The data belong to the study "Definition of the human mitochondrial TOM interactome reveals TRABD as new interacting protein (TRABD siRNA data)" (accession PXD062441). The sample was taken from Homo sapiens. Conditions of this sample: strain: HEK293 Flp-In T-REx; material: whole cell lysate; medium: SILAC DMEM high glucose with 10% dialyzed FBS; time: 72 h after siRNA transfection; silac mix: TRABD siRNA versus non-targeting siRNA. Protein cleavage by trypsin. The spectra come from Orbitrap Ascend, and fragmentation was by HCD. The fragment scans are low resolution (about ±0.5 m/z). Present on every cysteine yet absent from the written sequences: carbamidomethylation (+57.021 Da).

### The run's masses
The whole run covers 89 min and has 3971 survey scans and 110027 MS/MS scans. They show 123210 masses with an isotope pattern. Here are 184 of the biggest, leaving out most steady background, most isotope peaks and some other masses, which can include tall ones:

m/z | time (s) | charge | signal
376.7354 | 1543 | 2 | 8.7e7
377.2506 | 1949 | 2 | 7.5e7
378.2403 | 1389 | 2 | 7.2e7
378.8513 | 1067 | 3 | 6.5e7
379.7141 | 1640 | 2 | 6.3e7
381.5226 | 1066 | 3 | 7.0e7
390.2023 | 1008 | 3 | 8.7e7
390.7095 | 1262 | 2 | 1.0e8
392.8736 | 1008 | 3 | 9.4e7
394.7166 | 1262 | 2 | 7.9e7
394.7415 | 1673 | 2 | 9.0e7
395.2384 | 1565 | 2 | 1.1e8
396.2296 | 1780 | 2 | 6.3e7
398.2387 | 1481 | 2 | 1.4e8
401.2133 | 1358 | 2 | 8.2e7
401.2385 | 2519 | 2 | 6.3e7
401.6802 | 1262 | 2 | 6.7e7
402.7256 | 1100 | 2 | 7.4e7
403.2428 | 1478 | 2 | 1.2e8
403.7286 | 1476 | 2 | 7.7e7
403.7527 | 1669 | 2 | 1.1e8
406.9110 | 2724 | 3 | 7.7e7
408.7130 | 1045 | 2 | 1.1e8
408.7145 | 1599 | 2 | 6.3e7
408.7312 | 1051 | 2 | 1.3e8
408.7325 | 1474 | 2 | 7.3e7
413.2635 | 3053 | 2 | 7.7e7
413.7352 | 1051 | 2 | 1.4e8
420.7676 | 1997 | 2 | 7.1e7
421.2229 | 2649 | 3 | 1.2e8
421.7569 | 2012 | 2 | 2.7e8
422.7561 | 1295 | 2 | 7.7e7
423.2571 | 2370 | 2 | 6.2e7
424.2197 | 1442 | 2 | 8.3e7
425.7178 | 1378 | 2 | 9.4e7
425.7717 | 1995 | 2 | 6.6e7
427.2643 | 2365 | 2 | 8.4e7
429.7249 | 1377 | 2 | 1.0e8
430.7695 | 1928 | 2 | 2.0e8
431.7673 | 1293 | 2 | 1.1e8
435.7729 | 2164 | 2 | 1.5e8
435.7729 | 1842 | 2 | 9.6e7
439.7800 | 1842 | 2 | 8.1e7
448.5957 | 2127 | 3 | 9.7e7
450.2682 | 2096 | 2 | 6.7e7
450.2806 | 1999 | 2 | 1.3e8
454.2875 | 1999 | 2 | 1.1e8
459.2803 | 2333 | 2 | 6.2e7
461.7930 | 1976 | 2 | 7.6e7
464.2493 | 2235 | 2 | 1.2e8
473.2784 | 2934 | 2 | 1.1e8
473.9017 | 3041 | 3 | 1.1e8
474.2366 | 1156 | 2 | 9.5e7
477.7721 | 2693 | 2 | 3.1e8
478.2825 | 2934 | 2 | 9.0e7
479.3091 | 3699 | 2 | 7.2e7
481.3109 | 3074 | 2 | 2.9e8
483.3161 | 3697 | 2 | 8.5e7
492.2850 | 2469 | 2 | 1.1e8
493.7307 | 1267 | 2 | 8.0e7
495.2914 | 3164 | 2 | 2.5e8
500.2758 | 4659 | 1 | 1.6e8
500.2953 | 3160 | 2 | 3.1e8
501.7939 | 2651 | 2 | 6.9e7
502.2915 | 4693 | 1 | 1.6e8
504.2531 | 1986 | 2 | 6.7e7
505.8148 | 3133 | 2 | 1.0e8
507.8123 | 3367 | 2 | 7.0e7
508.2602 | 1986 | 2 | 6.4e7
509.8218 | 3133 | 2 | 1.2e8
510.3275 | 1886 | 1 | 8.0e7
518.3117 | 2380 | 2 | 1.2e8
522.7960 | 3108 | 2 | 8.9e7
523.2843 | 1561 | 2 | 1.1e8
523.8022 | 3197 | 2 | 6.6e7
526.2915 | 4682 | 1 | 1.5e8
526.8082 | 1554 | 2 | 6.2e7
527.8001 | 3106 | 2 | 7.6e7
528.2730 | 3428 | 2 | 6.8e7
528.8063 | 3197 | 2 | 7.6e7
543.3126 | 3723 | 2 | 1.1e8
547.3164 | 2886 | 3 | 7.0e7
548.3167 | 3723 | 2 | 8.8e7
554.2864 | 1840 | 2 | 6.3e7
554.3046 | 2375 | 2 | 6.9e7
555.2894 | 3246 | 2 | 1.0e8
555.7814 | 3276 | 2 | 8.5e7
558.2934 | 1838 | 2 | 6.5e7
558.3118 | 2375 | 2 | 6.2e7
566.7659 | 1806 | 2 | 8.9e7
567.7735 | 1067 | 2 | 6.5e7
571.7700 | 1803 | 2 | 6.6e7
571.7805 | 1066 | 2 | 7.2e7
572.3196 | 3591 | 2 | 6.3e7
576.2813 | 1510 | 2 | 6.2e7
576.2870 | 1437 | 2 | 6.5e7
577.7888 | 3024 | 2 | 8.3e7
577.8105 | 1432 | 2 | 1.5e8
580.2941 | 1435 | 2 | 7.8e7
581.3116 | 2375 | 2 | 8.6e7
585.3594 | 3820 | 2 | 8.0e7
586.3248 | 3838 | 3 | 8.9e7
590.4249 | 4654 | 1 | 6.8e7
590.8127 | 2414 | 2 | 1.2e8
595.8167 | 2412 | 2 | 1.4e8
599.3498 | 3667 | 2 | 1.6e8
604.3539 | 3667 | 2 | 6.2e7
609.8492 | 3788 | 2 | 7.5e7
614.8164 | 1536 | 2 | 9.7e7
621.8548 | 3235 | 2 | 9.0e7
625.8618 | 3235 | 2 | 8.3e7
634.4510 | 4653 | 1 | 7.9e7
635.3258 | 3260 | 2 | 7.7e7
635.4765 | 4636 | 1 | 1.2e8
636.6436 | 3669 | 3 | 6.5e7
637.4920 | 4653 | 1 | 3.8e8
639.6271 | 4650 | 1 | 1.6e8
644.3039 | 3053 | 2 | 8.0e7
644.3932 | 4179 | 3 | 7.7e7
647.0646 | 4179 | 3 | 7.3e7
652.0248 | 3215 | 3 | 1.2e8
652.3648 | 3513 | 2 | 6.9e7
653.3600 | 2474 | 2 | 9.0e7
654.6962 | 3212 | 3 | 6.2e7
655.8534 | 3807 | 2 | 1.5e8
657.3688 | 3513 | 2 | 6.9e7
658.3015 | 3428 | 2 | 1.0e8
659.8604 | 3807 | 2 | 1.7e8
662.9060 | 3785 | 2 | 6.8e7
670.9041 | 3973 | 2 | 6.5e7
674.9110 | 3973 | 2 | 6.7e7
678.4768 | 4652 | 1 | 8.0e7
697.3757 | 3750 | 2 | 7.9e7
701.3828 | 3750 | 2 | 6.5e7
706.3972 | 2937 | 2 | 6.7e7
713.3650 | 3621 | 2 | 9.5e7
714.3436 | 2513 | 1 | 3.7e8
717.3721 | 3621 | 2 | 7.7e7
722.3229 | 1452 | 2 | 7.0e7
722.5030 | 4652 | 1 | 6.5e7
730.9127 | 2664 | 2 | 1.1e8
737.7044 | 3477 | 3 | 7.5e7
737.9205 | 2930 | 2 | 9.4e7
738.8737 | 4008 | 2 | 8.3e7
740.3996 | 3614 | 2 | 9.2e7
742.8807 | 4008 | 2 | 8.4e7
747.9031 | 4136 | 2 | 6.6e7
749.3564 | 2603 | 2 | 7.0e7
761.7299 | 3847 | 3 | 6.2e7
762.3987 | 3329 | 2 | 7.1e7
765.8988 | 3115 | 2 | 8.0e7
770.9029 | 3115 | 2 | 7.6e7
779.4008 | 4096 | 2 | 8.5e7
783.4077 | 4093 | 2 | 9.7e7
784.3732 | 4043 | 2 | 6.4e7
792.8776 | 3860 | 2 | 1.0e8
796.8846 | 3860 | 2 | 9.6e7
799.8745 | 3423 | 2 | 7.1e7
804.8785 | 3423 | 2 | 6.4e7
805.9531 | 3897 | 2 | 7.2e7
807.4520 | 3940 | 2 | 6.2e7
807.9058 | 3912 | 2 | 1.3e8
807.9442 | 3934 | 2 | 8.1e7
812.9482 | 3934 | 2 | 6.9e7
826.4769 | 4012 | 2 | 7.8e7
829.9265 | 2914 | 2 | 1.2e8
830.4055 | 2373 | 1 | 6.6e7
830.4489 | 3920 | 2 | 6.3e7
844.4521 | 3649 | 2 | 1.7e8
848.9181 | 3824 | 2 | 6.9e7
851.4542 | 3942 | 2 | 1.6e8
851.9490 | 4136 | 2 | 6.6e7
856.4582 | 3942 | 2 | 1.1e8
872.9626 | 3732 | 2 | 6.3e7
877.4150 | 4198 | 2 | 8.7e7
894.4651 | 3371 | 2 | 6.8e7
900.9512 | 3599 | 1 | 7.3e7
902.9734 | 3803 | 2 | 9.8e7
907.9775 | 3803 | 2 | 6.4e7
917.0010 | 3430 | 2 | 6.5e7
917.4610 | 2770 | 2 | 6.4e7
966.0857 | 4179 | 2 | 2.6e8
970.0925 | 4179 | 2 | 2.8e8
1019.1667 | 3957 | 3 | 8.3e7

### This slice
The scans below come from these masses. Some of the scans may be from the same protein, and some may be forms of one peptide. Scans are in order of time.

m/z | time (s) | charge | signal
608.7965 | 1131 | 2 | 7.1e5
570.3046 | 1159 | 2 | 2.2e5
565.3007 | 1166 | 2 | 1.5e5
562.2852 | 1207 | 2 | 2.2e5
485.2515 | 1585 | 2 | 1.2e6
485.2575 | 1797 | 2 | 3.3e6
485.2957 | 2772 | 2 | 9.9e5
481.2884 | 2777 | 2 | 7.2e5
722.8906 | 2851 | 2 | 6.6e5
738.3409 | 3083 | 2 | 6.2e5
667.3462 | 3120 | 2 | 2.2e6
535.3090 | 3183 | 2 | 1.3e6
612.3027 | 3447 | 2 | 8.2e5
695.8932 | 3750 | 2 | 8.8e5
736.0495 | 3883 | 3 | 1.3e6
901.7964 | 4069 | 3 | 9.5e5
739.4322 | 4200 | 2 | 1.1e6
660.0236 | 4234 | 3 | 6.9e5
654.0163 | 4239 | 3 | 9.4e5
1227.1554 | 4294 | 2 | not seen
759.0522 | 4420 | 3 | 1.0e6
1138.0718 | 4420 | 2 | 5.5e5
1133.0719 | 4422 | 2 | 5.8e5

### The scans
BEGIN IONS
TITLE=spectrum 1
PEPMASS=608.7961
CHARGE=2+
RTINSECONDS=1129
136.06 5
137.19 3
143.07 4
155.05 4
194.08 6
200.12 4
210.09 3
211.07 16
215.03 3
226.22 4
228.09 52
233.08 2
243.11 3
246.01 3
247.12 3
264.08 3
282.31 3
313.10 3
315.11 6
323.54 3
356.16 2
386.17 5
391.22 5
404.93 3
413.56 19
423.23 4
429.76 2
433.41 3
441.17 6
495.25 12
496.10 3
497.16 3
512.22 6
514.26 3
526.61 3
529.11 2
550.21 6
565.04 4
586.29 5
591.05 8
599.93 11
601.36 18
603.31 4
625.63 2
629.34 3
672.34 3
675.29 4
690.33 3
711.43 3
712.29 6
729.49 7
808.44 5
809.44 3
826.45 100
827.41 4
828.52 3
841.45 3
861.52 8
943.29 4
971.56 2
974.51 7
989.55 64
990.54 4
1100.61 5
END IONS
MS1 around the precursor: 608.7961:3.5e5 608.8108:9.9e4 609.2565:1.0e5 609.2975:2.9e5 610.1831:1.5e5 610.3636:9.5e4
ID: VQYPQSQACK[+8.0142]
Reliability: almost certain
Close rivals: none
Assigned peaks: y7 (826.45) | y8 (989.55) | b2 (228.09) | y7²⁺ (413.56) | y5 (601.36) | b2-NH3 (211.07) | y8²⁺ (495.25) | precursor-H2O²⁺ (599.93) | y6 (729.49) | y2 (315.11) | b3 (391.22) | y3 (386.17) | imm. Y (136.06) | y9-NH3 (1100.61) | y7-H2O (808.44) | y8 13C (990.54) | a2 (200.12) | y7 13C (827.41) | y1 (155.05) | y4 (514.26) | b2-H2O (210.09) | y6-H2O (711.43) | y8-H2O (971.56)

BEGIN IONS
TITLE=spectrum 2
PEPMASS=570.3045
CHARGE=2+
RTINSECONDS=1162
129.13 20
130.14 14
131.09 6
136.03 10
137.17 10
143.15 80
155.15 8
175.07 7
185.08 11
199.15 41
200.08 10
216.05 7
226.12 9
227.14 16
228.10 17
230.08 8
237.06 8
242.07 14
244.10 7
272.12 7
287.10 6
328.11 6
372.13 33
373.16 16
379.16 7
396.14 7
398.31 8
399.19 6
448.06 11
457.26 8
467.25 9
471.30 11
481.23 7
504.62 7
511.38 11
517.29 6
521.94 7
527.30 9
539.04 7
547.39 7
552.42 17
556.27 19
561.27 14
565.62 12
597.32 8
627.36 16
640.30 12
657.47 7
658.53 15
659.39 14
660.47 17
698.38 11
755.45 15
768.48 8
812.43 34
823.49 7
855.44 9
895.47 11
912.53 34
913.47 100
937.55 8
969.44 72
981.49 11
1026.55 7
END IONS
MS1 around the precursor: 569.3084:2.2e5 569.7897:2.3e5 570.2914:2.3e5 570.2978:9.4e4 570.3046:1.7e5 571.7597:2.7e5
ID: IITGGAAAQDGR[+10.0083]
Reliability: almost certain
Close rivals: none
Assigned peaks: y10 (913.47) | a2 (199.15) | y9 (812.43) | y5 (556.27) | b2 (227.14) | y6 (627.36) | y8 (755.45) | precursor-H2O²⁺ (561.27) | y2 (242.07) | y1 (185.08) | y10-H2O (895.47) | y7 (698.38) | y4-H2O (467.25) | b11-H2O (937.55) | y10²⁺ (457.26) | y11 (1026.55) | b3 (328.11)

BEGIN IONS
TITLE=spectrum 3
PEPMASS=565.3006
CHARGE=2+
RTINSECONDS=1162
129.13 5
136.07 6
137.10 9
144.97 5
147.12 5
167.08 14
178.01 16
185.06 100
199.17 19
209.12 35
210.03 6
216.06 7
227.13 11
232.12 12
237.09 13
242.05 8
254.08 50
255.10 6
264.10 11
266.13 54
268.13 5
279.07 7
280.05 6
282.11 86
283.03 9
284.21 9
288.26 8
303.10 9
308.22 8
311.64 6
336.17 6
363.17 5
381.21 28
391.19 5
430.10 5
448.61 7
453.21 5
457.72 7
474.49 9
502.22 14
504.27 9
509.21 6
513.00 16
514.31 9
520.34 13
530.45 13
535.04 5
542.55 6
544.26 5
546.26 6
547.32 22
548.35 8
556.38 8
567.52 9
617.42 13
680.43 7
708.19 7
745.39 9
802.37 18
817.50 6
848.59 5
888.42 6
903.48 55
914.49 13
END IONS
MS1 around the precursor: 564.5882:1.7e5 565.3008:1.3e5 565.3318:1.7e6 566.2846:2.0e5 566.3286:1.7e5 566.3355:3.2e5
Against scan 2, the neutral mass is about 10.01 Da lighter. The peaks in common include that scan's b2. Shifted by that mass: scan 2's y2 to 232.12, y5 to 546.26, y6 to 617.42, y8 to 745.39, y9 to 802.37.
ID: IITGGAAAQDGR
Reliability: almost certain
Close rivals: none
Assigned peaks: y10 (903.48) | b2-H2O (209.12) | a2 (199.17) | y9 (802.37) | y6 (617.42) | y2 (232.12) | b2 (227.13) | y8 (745.39) | y5 (546.26)

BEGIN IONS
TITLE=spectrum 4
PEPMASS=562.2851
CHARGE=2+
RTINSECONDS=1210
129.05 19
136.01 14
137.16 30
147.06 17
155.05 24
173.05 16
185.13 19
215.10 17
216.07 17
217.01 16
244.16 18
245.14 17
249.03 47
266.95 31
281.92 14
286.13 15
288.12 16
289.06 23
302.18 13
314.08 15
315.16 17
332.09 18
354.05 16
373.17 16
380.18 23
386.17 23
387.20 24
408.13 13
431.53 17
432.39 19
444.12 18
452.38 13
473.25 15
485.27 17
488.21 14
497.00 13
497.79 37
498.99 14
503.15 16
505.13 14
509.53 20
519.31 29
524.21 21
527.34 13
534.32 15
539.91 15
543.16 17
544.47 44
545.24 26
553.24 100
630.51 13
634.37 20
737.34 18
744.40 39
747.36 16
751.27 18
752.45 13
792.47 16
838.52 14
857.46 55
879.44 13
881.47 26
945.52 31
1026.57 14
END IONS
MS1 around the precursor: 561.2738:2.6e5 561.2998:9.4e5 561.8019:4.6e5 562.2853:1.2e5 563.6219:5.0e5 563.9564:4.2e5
ID: EHINSVSAMK[+8.0142]
Reliability: almost certain
Close rivals: none
Assigned peaks: precursor-H2O²⁺ (553.24) | y8 (857.46) | b2-H2O (249.03) | y7 (744.40) | y9²⁺ (497.79) | b2 (266.95) | y1-H2O (137.16) | y1 (155.05) | b3 (380.18) | y4 (444.12) | y5 (543.16) | y2 (286.13) | b8 (838.52)

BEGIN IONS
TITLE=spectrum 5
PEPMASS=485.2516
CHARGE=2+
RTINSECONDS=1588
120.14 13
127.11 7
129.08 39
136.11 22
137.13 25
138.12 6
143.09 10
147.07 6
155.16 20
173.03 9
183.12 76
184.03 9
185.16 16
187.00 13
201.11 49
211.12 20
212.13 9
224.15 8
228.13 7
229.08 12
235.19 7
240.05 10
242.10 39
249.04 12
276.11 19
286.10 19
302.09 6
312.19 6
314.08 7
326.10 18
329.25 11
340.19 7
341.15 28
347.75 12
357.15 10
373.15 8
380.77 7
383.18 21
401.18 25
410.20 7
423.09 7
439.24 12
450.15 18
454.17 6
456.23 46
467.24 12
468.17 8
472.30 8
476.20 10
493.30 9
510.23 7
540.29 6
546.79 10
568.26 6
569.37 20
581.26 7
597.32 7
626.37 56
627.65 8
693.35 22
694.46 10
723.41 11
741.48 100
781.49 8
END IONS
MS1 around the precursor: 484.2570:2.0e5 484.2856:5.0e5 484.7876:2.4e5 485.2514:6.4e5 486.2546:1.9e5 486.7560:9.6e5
ID: EVDGLDVSK[+8.0142]
Reliability: almost certain
Close rivals: none
Assigned peaks: y7 (741.48) | y6 (626.37) | a2 (201.11) | y4 (456.23) | y2 (242.10) | y3 (341.15) | y1-H2O (137.13) | b4 (401.18) | b4-H2O (383.18) | y5 (569.37) | b2-H2O (211.12) | y1 (155.16) | b3-H2O (326.10) | y4-NH3 (439.24) | b2 (229.08) | y7-H2O (723.41) | precursor-H2O²⁺ (476.20) | y2-H2O (224.15) | a4 (373.15)

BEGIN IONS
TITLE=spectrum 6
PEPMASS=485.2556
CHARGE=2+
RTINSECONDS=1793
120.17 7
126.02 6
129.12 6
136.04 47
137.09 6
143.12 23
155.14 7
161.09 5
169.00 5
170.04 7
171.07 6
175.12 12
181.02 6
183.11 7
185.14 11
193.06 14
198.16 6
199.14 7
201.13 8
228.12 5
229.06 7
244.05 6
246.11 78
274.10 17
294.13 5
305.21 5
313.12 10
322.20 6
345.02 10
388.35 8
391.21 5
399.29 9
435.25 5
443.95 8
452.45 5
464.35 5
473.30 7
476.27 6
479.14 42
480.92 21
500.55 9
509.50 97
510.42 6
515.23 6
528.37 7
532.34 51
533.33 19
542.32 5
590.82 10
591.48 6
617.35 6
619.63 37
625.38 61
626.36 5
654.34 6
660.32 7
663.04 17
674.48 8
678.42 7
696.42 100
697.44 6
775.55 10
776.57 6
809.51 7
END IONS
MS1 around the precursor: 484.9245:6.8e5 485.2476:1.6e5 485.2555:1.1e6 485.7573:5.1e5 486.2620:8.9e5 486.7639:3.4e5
ID: CIAPETLR[+10.0083]
Reliability: almost certain
Close rivals: none
Assigned peaks: y6 (696.42) | a2 (246.11) | y5 (625.38) | b2 (274.10) | y1 (185.14) | y5²⁺ (313.12) | y3 (399.29) | y6-H2O (678.42) | y4 (528.37) | y7 (809.51) | b6-H2O (654.34) | precursor-H2O²⁺ (476.27) | y6 13C (697.44) | y5 13C (626.36)

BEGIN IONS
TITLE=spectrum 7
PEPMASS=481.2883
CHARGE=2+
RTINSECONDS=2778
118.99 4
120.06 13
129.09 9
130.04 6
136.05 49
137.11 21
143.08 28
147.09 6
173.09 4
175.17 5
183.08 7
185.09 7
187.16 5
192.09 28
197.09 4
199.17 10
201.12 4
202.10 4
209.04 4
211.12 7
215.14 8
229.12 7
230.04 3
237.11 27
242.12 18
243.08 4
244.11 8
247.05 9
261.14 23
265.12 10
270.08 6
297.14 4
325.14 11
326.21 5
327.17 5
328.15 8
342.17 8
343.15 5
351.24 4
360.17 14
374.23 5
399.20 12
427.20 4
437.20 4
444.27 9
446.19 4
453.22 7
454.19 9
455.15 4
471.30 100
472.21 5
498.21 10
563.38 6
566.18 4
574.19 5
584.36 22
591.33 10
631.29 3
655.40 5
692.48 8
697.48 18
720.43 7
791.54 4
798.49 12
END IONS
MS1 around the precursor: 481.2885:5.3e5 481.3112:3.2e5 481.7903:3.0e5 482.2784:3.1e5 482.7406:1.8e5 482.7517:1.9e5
ID: YTIIPLNK
Reliability: almost certain
Close rivals: none
Assigned peaks: y4 (471.30) | a2 (237.11) | y2 (261.14) | y5 (584.36) | y6 (697.48) | b3-H2O (360.17) | y7 (798.49) | b2 (265.12) | y1-H2O (129.09) | y4-NH3 (454.19) | b2-H2O (247.05) | y2-NH3 (244.11) | y1 (147.09) | y4 13C (472.21) | y3 (374.23) | y4-NH3 13C (455.15)

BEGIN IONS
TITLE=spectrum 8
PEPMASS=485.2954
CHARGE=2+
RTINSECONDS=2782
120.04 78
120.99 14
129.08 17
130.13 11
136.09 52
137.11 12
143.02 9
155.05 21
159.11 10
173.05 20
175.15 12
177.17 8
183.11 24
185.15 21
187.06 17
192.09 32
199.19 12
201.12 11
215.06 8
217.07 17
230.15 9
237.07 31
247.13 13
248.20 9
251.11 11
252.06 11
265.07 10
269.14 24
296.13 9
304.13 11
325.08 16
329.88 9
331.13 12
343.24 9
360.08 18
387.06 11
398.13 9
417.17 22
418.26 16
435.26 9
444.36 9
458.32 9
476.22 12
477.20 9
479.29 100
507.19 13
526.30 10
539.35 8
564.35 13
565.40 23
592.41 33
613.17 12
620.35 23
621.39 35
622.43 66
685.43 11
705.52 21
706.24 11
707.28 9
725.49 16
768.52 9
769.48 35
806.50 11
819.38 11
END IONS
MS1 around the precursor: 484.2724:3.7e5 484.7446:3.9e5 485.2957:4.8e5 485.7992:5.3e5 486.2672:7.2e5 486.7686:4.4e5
Against scan 7, the neutral mass is about 8.01 Da heavier. Recurring here: that scan's b2. Moved by the same mass: that scan's y1 to 155.05, y2 to 269.14, y4 to 479.29, y5 to 592.41, y6 to 705.52.
ID: YTIIPLNK[+8.0142]
Reliability: almost certain
Close rivals: none
Assigned peaks: y4 (479.29) | y5 (592.41) | a2 (237.07) | y2 (269.14) | y1 (155.05) | y6 (705.52) | b3-H2O (360.08) | b2-H2O (247.13) | precursor-H2O²⁺ (476.22) | y2-H2O (251.11) | y7 (806.50) | b2 (265.07)

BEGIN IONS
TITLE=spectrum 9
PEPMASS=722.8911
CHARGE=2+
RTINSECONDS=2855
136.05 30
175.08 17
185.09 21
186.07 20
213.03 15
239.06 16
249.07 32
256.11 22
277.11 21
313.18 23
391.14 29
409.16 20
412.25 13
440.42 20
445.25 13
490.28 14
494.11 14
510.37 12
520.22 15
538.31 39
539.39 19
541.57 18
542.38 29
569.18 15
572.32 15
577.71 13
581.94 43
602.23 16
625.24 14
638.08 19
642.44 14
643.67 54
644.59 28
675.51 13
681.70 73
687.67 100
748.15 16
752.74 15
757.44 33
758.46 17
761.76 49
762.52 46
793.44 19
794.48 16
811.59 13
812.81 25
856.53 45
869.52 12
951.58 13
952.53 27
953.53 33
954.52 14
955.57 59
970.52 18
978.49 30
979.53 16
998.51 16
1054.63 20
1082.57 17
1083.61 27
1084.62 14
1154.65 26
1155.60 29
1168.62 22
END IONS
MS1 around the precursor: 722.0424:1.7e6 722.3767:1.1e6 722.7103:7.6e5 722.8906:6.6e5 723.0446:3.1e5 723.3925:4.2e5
ID: LYNVVVDTEVTGK[+8.0142]
Reliability: almost certain
Close rivals: none
Assigned peaks: y9 (955.57) | y8 (856.53) | y7 (757.44) | a2 (249.07) | imm. Y (136.05) | b3 (391.14) | y3 (313.18) | y11 (1168.62) | b2 (277.11) | y10 (1054.63) | y7 13C (758.46) | b5-NH3 (572.32) | b4 (490.28) | y6 (642.44) | y4 (412.25)

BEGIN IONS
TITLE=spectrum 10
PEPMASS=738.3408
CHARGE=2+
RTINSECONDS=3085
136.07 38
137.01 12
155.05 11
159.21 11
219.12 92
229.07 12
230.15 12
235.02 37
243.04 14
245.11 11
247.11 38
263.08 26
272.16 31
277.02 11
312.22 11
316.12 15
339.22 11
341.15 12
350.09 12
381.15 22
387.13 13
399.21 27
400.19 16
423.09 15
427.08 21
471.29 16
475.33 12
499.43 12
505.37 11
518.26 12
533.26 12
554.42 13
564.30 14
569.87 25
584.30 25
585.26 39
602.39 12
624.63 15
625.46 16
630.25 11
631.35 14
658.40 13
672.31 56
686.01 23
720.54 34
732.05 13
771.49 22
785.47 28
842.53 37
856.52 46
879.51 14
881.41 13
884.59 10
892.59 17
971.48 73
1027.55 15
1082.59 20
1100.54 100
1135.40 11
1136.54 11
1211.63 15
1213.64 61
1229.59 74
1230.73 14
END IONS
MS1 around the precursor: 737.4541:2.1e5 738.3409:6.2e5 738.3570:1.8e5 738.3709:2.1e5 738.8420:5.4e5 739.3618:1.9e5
ID: VFEEDALSWEDK[+8.0142]
Reliability: almost certain
Close rivals: none
Assigned peaks: y9 (1100.54) | a2 (219.12) | y10 (1229.59) | y8 (971.48) | y5 (672.31) | y7 (856.52) | y4 (585.26) | b2 (247.11) | y6 (785.47) | y3 (399.21) | y10 13C (1230.73) | b2-H2O (229.07) | b4 (505.37) | y1 (155.05) | imm. W (159.21)

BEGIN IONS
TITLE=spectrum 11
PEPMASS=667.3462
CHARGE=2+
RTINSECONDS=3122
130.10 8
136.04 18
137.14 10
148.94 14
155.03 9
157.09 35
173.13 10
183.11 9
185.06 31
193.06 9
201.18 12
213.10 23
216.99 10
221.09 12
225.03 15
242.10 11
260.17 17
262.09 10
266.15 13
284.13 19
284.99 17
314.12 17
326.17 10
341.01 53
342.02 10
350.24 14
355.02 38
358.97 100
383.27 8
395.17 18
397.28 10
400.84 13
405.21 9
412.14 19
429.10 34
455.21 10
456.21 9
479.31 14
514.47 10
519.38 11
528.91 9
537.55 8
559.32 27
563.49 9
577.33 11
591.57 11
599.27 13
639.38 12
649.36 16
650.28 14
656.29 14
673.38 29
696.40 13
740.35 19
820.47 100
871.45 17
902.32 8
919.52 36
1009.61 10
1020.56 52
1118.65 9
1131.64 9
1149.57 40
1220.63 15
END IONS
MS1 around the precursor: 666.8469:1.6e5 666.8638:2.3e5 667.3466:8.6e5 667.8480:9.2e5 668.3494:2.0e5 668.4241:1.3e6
ID: LAETVFNFQEK[+8.0142]
Reliability: almost certain
Close rivals: none
Assigned peaks: y6 (820.47) | y8 (1020.56) | y9 (1149.57) | y7 (919.52) | a2 (157.09) | b2 (185.06) | y5 (673.38) | y4 (559.32) | y2 (284.13) | y3 (412.14) | b3 (314.12) | y10 (1220.63) | y5-NH3 (656.29) | y2-H2O (266.15) | b4-H2O (397.28) | y1 (155.03)

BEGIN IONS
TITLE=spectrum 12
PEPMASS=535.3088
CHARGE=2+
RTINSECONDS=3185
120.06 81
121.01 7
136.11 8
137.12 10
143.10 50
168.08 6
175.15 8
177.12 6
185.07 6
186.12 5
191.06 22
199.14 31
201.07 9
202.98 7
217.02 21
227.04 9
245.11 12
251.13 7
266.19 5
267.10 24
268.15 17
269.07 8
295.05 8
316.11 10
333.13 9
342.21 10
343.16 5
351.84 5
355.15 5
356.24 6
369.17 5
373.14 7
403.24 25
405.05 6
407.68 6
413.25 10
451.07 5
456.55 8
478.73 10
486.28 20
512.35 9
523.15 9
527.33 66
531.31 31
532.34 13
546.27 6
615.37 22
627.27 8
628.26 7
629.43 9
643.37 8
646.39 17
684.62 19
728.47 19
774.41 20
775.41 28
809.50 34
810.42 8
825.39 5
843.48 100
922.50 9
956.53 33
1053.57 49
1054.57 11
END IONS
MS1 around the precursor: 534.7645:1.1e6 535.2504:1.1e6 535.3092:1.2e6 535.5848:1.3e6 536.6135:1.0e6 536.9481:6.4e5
ID: LLDLELTSR[+10.0083]
Reliability: almost certain
Close rivals: none
Assigned peaks: y7 (843.48) | y8 (956.53) | a2 (199.14) | y5 (615.37) | y4 (486.28) | y6 (728.47) | y7-H2O²⁺ (413.25) | b3 (342.21) | y8²⁺ (478.73) | y3 (373.14) | y1-NH3 (168.08) | y1 (185.07) | y3-NH3 (356.24) | y7-H2O (825.39) | y3-H2O (355.15)

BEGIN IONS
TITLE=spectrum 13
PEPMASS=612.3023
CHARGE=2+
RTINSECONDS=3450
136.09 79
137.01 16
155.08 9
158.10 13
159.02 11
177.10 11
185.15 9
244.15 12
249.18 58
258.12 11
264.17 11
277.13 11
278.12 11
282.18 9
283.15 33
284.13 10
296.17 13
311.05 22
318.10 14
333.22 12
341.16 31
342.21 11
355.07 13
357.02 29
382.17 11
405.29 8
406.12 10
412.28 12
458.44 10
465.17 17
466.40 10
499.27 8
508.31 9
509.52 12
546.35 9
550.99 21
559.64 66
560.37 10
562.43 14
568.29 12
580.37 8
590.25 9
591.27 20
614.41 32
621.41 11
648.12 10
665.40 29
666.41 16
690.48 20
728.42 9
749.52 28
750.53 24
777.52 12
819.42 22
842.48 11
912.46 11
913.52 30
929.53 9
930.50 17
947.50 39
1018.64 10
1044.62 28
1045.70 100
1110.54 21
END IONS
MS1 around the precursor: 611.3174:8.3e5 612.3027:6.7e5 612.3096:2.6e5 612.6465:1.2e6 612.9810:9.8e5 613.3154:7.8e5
ID: LYQEMFAWK[+8.0142]
Reliability: almost certain
Close rivals: none
Assigned peaks: imm. Y (136.09) | y4 (559.64) | a2 (249.18) | y7 (947.50) | y2 (341.16) | b5 (665.40) | y6 (819.42) | y8 (1110.54) | y5 (690.48) | y7-NH3 (930.50) | b5 13C (666.41) | y3 (412.28) | b2 (277.13) | y1 (155.08) | y7-H2O (929.53) | b3 (405.29)

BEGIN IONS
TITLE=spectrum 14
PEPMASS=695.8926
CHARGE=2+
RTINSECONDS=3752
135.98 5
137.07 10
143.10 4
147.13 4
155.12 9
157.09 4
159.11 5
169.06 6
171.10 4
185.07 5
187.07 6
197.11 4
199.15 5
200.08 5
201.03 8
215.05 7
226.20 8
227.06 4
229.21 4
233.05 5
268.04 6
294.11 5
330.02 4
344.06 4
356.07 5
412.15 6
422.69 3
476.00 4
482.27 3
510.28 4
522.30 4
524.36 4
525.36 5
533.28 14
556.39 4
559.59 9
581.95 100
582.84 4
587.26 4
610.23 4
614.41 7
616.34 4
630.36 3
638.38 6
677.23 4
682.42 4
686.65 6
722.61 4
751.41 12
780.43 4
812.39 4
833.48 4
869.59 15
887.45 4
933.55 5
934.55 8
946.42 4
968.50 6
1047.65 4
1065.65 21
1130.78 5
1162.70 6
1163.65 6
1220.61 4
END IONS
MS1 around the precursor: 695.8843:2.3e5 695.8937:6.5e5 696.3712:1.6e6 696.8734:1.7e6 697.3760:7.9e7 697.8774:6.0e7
ID: DLPPVSGSIIWAK[+8.0142]
Reliability: almost certain
Close rivals: none
Assigned peaks: y11²⁺ (581.95) | y10 (1065.65) | y8 (869.59) | y10²⁺ (533.28) | y1-H2O (137.07) | y1 (155.12) | y2 (226.20) | y9 (968.50) | y3 (412.15) | y11 (1162.70) | y11 13C (1163.65) | imm. W (159.11) | y4 (525.36) | b5 (522.30) | y10-H2O (1047.65) | b2 (229.21)

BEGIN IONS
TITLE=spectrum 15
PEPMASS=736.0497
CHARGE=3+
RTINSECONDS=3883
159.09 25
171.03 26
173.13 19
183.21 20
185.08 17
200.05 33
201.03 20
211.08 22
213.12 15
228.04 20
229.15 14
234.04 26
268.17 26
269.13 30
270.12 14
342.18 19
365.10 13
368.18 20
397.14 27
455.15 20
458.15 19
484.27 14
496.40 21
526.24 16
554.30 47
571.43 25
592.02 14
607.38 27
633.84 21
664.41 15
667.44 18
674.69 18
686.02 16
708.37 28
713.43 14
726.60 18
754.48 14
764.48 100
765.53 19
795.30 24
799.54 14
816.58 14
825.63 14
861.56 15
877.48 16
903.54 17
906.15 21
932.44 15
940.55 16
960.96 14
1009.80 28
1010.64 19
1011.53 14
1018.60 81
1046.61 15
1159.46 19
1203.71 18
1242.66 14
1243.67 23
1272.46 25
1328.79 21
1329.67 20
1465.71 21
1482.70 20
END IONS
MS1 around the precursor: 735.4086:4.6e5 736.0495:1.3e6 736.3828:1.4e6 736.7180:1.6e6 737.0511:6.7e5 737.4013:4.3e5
ID: AVDDLNLHSYSNLPIWVNK[+8.0142]
Reliability: almost certain
Close rivals: none
Assigned peaks: y6 (764.48) | y17²⁺ (1018.60) | y4 (554.30) | y2 (269.13) | b2 (171.03) | b3-H2O (268.17) | imm. W (159.09) | y11 (1328.79) | y12 (1465.71) | y8²⁺ (496.40) | y3 (368.18) | y6 13C (765.53) | y5 (667.44) | y15²⁺ (903.54) | y7 (877.48)

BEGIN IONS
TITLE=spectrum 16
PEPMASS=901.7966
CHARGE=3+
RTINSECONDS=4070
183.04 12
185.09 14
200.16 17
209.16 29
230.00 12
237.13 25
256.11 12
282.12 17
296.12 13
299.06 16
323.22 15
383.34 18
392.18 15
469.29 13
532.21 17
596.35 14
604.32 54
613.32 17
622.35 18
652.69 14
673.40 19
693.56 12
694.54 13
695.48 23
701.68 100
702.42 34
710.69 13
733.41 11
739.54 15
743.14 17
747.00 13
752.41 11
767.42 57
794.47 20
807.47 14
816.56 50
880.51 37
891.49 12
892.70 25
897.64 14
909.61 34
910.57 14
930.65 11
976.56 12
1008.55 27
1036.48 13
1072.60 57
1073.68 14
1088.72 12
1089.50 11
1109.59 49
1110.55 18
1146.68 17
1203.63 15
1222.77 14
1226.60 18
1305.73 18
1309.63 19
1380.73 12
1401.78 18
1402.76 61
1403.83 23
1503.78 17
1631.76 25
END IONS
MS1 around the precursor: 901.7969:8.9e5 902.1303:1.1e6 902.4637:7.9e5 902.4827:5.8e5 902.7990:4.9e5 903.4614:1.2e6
ID: HVPVVYVDYPGPASLTQIYGTFNR[+10.0083]
Reliability: almost certain
Close rivals: none
Assigned peaks: y6 (767.42) | b9 (1072.60) | y5 (604.32) | y15²⁺ (816.56) | y9 (1109.59) | y7 (880.51) | b8 (909.61) | a2 (209.16) | y8 (1008.55) | y15 (1631.76) | b2 (237.13) | b6 (695.48) | b7 (794.47) | y11 (1309.63) | b11 (1226.60) | y9 13C (1110.55) | b12-H2O (1305.73) | b5 (532.21) | y2 (299.06) | y13²⁺ (739.54) | y10 (1222.77) | y15-H2O²⁺ (807.47) | b9 13C (1073.68) | y1 (185.09) | b8 13C (910.57) | y12 (1380.73) | b8-H2O (891.49)

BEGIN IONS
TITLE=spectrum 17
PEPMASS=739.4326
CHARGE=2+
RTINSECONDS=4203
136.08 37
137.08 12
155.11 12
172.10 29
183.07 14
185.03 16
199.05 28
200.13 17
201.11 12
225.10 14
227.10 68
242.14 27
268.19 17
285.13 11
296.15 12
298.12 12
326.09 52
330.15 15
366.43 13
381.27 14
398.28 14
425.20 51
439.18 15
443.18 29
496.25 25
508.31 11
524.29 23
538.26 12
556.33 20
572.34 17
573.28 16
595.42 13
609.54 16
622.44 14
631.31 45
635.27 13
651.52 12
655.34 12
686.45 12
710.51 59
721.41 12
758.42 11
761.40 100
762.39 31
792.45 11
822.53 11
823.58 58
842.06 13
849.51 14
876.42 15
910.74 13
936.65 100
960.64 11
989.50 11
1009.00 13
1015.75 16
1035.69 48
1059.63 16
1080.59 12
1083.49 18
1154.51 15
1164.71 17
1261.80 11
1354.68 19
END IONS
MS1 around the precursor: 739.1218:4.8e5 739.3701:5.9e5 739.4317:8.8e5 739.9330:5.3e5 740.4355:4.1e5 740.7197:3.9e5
ID: ESPEVLLTLDILK[+8.0142]
Reliability: almost certain
Close rivals: none
Assigned peaks: y8 (936.65) | y6 (710.51) | y7 (823.58) | b4-H2O (425.20) | y9 (1035.69) | y11²⁺ (631.31) | b4 (443.18) | b2-H2O (199.05) | y4 (496.25) | b5-H2O (524.29) | y10 (1164.71) | y2 (268.19) | y5 (609.54) | y3 (381.27) | b3-H2O (296.15) | y1 (155.11) | b6 (655.34) | y11 (1261.80)

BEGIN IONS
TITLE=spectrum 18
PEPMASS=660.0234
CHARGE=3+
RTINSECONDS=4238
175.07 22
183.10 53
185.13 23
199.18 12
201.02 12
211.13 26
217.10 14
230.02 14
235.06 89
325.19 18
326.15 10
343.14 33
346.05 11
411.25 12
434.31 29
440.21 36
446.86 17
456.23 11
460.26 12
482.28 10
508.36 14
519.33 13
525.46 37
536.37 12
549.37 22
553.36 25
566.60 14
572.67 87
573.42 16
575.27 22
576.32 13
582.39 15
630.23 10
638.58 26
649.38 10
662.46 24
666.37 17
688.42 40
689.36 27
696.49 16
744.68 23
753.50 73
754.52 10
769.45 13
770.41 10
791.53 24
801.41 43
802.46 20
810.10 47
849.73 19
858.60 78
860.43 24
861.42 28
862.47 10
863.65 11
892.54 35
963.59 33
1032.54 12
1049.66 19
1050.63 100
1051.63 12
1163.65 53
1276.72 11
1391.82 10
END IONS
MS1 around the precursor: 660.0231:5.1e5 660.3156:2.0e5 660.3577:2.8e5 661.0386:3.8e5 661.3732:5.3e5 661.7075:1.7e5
ID: DFPLNDLLSATELDK[+8.0142]IR[+10.0083]
Reliability: almost certain
Close rivals: none
Assigned peaks: y9 (1050.63) | a2 (235.06) | y15³⁺ (572.67) | y15²⁺ (858.60) | y13²⁺ (753.50) | y10 (1163.65) | y14²⁺ (810.10) | y7 (892.54) | y8 (963.59) | y3 (434.31) | y5 (662.46) | y6 (791.53) | y1 (185.13) | y4 (549.37) | y7²⁺ (446.86) | y12²⁺ (696.49) | y10²⁺ (582.39) | b9²⁺ (508.36) | y9 13C (1051.63) | y11 (1276.72) | y8²⁺ (482.28) | y12 (1391.82)

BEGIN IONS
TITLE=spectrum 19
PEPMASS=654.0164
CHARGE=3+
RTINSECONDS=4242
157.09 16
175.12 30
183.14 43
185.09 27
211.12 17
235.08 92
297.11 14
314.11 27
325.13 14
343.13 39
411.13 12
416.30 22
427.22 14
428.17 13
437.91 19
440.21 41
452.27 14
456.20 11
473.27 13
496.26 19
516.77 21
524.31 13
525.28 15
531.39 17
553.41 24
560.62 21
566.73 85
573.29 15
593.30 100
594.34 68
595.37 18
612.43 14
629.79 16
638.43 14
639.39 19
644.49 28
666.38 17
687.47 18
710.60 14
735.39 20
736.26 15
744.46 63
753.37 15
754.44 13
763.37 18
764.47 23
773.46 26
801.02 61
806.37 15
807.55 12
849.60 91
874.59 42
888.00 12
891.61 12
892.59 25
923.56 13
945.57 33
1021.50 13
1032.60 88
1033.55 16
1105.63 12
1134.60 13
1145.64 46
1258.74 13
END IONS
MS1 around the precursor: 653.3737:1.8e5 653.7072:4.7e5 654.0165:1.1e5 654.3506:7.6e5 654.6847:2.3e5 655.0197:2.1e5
Compared with scan 18, the neutral mass is about 18.02 Da lighter. Shifted by that mass: that scan's y3 to 416.30, y4 to 531.39, y5 to 644.49, y6 to 773.46, y7 to 874.59.
ID: DFPLNDLLSATELDKIR
Reliability: almost certain
Close rivals: none
Assigned peaks: a2 (235.08) | y15²⁺ (849.60) | y9 (1032.60) | y15³⁺ (566.73) | y13²⁺ (744.46) | y14²⁺ (801.02) | y10 (1145.64) | y7 (874.59) | y8 (945.57) | y1 (175.12) | y5 (644.49) | y6 (773.46) | y3 (416.30) | y9²⁺ (516.77) | y7²⁺ (437.91) | y12²⁺ (687.47) | y4 (531.39) | y1-H2O (157.09) | y11²⁺ (629.79) | y9 13C (1033.55) | y10²⁺ (573.29) | b4 or y8²⁺ (473.27) | y11 (1258.74)

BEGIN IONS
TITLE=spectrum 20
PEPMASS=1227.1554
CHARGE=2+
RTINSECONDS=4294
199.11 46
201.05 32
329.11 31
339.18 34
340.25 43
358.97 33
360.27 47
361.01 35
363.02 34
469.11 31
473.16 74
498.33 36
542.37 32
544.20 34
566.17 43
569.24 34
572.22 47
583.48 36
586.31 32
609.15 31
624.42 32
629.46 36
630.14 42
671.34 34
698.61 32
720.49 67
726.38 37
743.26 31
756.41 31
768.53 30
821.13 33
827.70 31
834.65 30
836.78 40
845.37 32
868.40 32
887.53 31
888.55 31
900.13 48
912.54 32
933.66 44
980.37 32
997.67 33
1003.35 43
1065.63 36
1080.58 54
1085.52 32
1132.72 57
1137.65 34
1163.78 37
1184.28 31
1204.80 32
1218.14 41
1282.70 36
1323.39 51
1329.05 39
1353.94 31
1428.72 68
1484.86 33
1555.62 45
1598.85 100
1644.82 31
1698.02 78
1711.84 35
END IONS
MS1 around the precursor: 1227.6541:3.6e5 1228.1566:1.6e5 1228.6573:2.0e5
ID: ALPDMEVVGLNFSSATTPELLLK[+8.0142]
Reliability: highly likely
Close rivals: none
Assigned peaks: y15 (1598.85) | y16 (1698.02) | y13 (1428.72) | y6 (720.49) | y10 (1080.58) | precursor-H2O²⁺ (1218.14) | b9 (912.54) | b7 (756.41)

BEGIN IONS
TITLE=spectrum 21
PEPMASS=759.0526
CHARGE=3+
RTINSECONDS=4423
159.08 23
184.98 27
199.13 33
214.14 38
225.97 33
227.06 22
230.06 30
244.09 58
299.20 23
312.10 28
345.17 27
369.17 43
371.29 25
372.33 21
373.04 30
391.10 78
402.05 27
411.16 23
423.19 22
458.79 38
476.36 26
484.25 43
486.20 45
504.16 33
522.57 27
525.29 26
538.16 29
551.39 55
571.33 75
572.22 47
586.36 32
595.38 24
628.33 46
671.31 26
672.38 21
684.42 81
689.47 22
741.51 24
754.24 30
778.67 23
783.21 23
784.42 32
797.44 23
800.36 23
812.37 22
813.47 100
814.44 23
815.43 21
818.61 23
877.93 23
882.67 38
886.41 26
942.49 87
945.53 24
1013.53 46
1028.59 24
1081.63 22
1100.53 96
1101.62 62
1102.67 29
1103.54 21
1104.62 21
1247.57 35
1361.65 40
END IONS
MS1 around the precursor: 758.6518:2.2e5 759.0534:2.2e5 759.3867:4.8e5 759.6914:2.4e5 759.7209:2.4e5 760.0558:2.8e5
ID: ENFIPTIVNFSAEEISDAIR[+10.0083]
Reliability: almost certain
Close rivals: none
Assigned peaks: y7 (813.47) | y10 (1100.53) | y8 (942.49) | y6 (684.42) | b3 (391.10) | y5 (571.33) | y10 13C (1101.62) | b2 (244.09) | y9 (1013.53) | b4-H2O (486.20) | y3 (369.17) | y4 (484.25) | y12 (1361.65) | y11 (1247.57) | b4 (504.16) | y1 or y3²⁺ (184.98) | y16²⁺ (886.41) | b9 (1028.59) | y7 13C (814.44) | y16-NH3²⁺ or y16-H2O²⁺ (877.93) | b7-H2O (797.44)

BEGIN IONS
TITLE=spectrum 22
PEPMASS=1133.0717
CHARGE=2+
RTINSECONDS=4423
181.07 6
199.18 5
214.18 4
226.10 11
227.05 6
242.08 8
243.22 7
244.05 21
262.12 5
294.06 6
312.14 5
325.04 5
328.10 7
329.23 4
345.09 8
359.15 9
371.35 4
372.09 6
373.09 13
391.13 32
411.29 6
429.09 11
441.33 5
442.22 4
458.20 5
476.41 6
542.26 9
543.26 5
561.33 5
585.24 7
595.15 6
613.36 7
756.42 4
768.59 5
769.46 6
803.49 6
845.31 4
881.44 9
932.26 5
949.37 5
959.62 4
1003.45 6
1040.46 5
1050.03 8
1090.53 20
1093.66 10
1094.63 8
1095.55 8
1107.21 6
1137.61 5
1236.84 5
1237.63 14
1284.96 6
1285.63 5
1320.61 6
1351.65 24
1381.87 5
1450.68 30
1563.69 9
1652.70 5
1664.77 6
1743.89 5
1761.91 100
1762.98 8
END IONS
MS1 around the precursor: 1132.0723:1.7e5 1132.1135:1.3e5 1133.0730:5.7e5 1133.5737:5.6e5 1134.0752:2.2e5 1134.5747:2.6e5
Compared with scan 21, the neutral mass is about 10.01 Da lighter. The peaks in common include that scan's b2 and b3. Moved by the same mass: that scan's y3 to 359.15, y5 to 561.33, y7 to 803.49, y9 to 1003.45, y10 to 1090.53.
ID: ENFIPTIVNFSAEEISDAIR
Reliability: almost certain
Close rivals: none
Assigned peaks: y16 (1761.91) | b3 (391.13) | y13 (1450.68) | y12 (1351.65) | b2 (244.05) | y10 (1090.53) | y11 (1237.63) | b3-H2O (373.09) | b2-H2O (226.10) | y3 (359.15) | y16²⁺ (881.44) | y14 (1563.69) | y16 13C (1762.98) | y7 (803.49) | y9 (1003.45) | y15 (1664.77) | y16-H2O (1743.89) | y5 (561.33)

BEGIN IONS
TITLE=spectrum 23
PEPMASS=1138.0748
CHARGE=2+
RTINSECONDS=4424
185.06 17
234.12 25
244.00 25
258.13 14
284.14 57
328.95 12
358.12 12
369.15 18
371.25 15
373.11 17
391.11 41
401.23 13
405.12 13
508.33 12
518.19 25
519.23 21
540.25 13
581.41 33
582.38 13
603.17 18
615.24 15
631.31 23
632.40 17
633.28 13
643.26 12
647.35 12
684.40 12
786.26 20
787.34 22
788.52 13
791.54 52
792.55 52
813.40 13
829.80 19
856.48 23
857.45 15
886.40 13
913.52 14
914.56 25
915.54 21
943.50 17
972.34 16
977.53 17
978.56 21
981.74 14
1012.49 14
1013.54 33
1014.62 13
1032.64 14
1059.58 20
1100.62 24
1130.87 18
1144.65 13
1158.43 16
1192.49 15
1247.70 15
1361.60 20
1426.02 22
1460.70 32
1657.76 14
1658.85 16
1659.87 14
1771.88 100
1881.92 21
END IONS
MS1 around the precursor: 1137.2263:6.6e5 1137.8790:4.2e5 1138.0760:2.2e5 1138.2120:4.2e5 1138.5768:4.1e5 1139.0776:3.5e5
The same neutral mass as scan 21, in a different charge state and at about the same time. The peaks in common include that scan's b3, y3, y6, y7, y9, y10, y11 and y12.
ID: ENFIPTIVNFSAEEISDAIR[+10.0083]
Reliability: almost certain
Close rivals: none
Assigned peaks: y16 (1771.88) | b3 (391.11) | y9 (1013.54) | y13 (1460.70) | b2 (244.00) | b8 (914.56) | y10 (1100.62) | y14²⁺ or a7 (787.34) | y12 (1361.60) | y3 (369.15) | y1 (185.06) | b3-H2O (373.11) | y15-NH3 13C (1658.85) | y11-H2O²⁺ (615.24) | y11 (1247.70) | y15-NH3 (1657.76) | y9 13C (1014.62) | y16²⁺ or a8 (886.40) | y7 (813.40) | y6 (684.40)

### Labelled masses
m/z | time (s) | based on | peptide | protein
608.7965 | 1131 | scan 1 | VQYPQSQACK[+8.0142] | DYNC1H1
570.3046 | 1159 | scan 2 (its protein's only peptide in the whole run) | IITGGAAAQDGR[+10.0083] | DLG1 (rests on one peptide)
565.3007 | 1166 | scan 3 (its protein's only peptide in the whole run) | IITGGAAAQDGR | DLG1 (rests on one peptide)
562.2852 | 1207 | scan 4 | EHINSVSAMK[+8.0142] | DYNC1H1
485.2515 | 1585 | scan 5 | EVDGLDVSK[+8.0142] | DYNC1H1
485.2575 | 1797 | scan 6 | CIAPETLR[+10.0083] | SMC2
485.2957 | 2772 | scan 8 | YTIIPLNK[+8.0142] | SMC2
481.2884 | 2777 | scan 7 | YTIIPLNK | SMC2
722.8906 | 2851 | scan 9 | LYNVVVDTEVTGK[+8.0142] | SMC2
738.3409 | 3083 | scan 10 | VFEEDALSWEDK[+8.0142] | DYNC1H1
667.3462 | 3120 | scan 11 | LAETVFNFQEK[+8.0142] | DYNC1H1
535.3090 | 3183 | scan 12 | LLDLELTSR[+10.0083] | MRPS28
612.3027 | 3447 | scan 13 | LYQEMFAWK[+8.0142] | DYNC1H1
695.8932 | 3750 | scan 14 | DLPPVSGSIIWAK[+8.0142] | DYNC1H1
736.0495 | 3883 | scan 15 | AVDDLNLHSYSNLPIWVNK[+8.0142] | DYNC1H1
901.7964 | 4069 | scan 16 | HVPVVYVDYPGPASLTQIYGTFNR[+10.0083] | DYNC1H1
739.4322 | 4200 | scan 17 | ESPEVLLTLDILK[+8.0142] | DYNC1H1
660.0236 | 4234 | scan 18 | DFPLNDLLSATELDK[+8.0142]IR[+10.0083] | DYNC1H1
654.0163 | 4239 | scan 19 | DFPLNDLLSATELDKIR | DYNC1H1
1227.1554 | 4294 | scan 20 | ALPDMEVVGLNFSSATTPELLLK[+8.0142] | DYNC1H1
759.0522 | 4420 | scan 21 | ENFIPTIVNFSAEEISDAIR[+10.0083] | DYNC1H1
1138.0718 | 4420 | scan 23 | ENFIPTIVNFSAEEISDAIR[+10.0083] | DYNC1H1
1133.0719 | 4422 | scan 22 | ENFIPTIVNFSAEEISDAIR | DYNC1H1

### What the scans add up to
- Scans 1, 4, 5, 10, 11, 13, 14, 15, 16, 17, 18, 19, 20, 21, 22 and 23: 13 peptides of Cytoplasmic dynein 1 heavy chain 1 (DYNC1H1, Q14204). These scans cover residues 293-305, 338-354, 532-540, 625-634, 640-652, 836-846, 884-902, 982-990, 1499-1508, 1515-1526, 2611-2633, 2730-2753 and 3345-3364 of its 4646 residues.
- Scans 6, 7, 8 and 9: 3 peptides of Structural maintenance of chromosomes protein 2 (SMC2, O95347). These scans cover residues 549-561, 573-580 and 585-592 of its 1197 residues.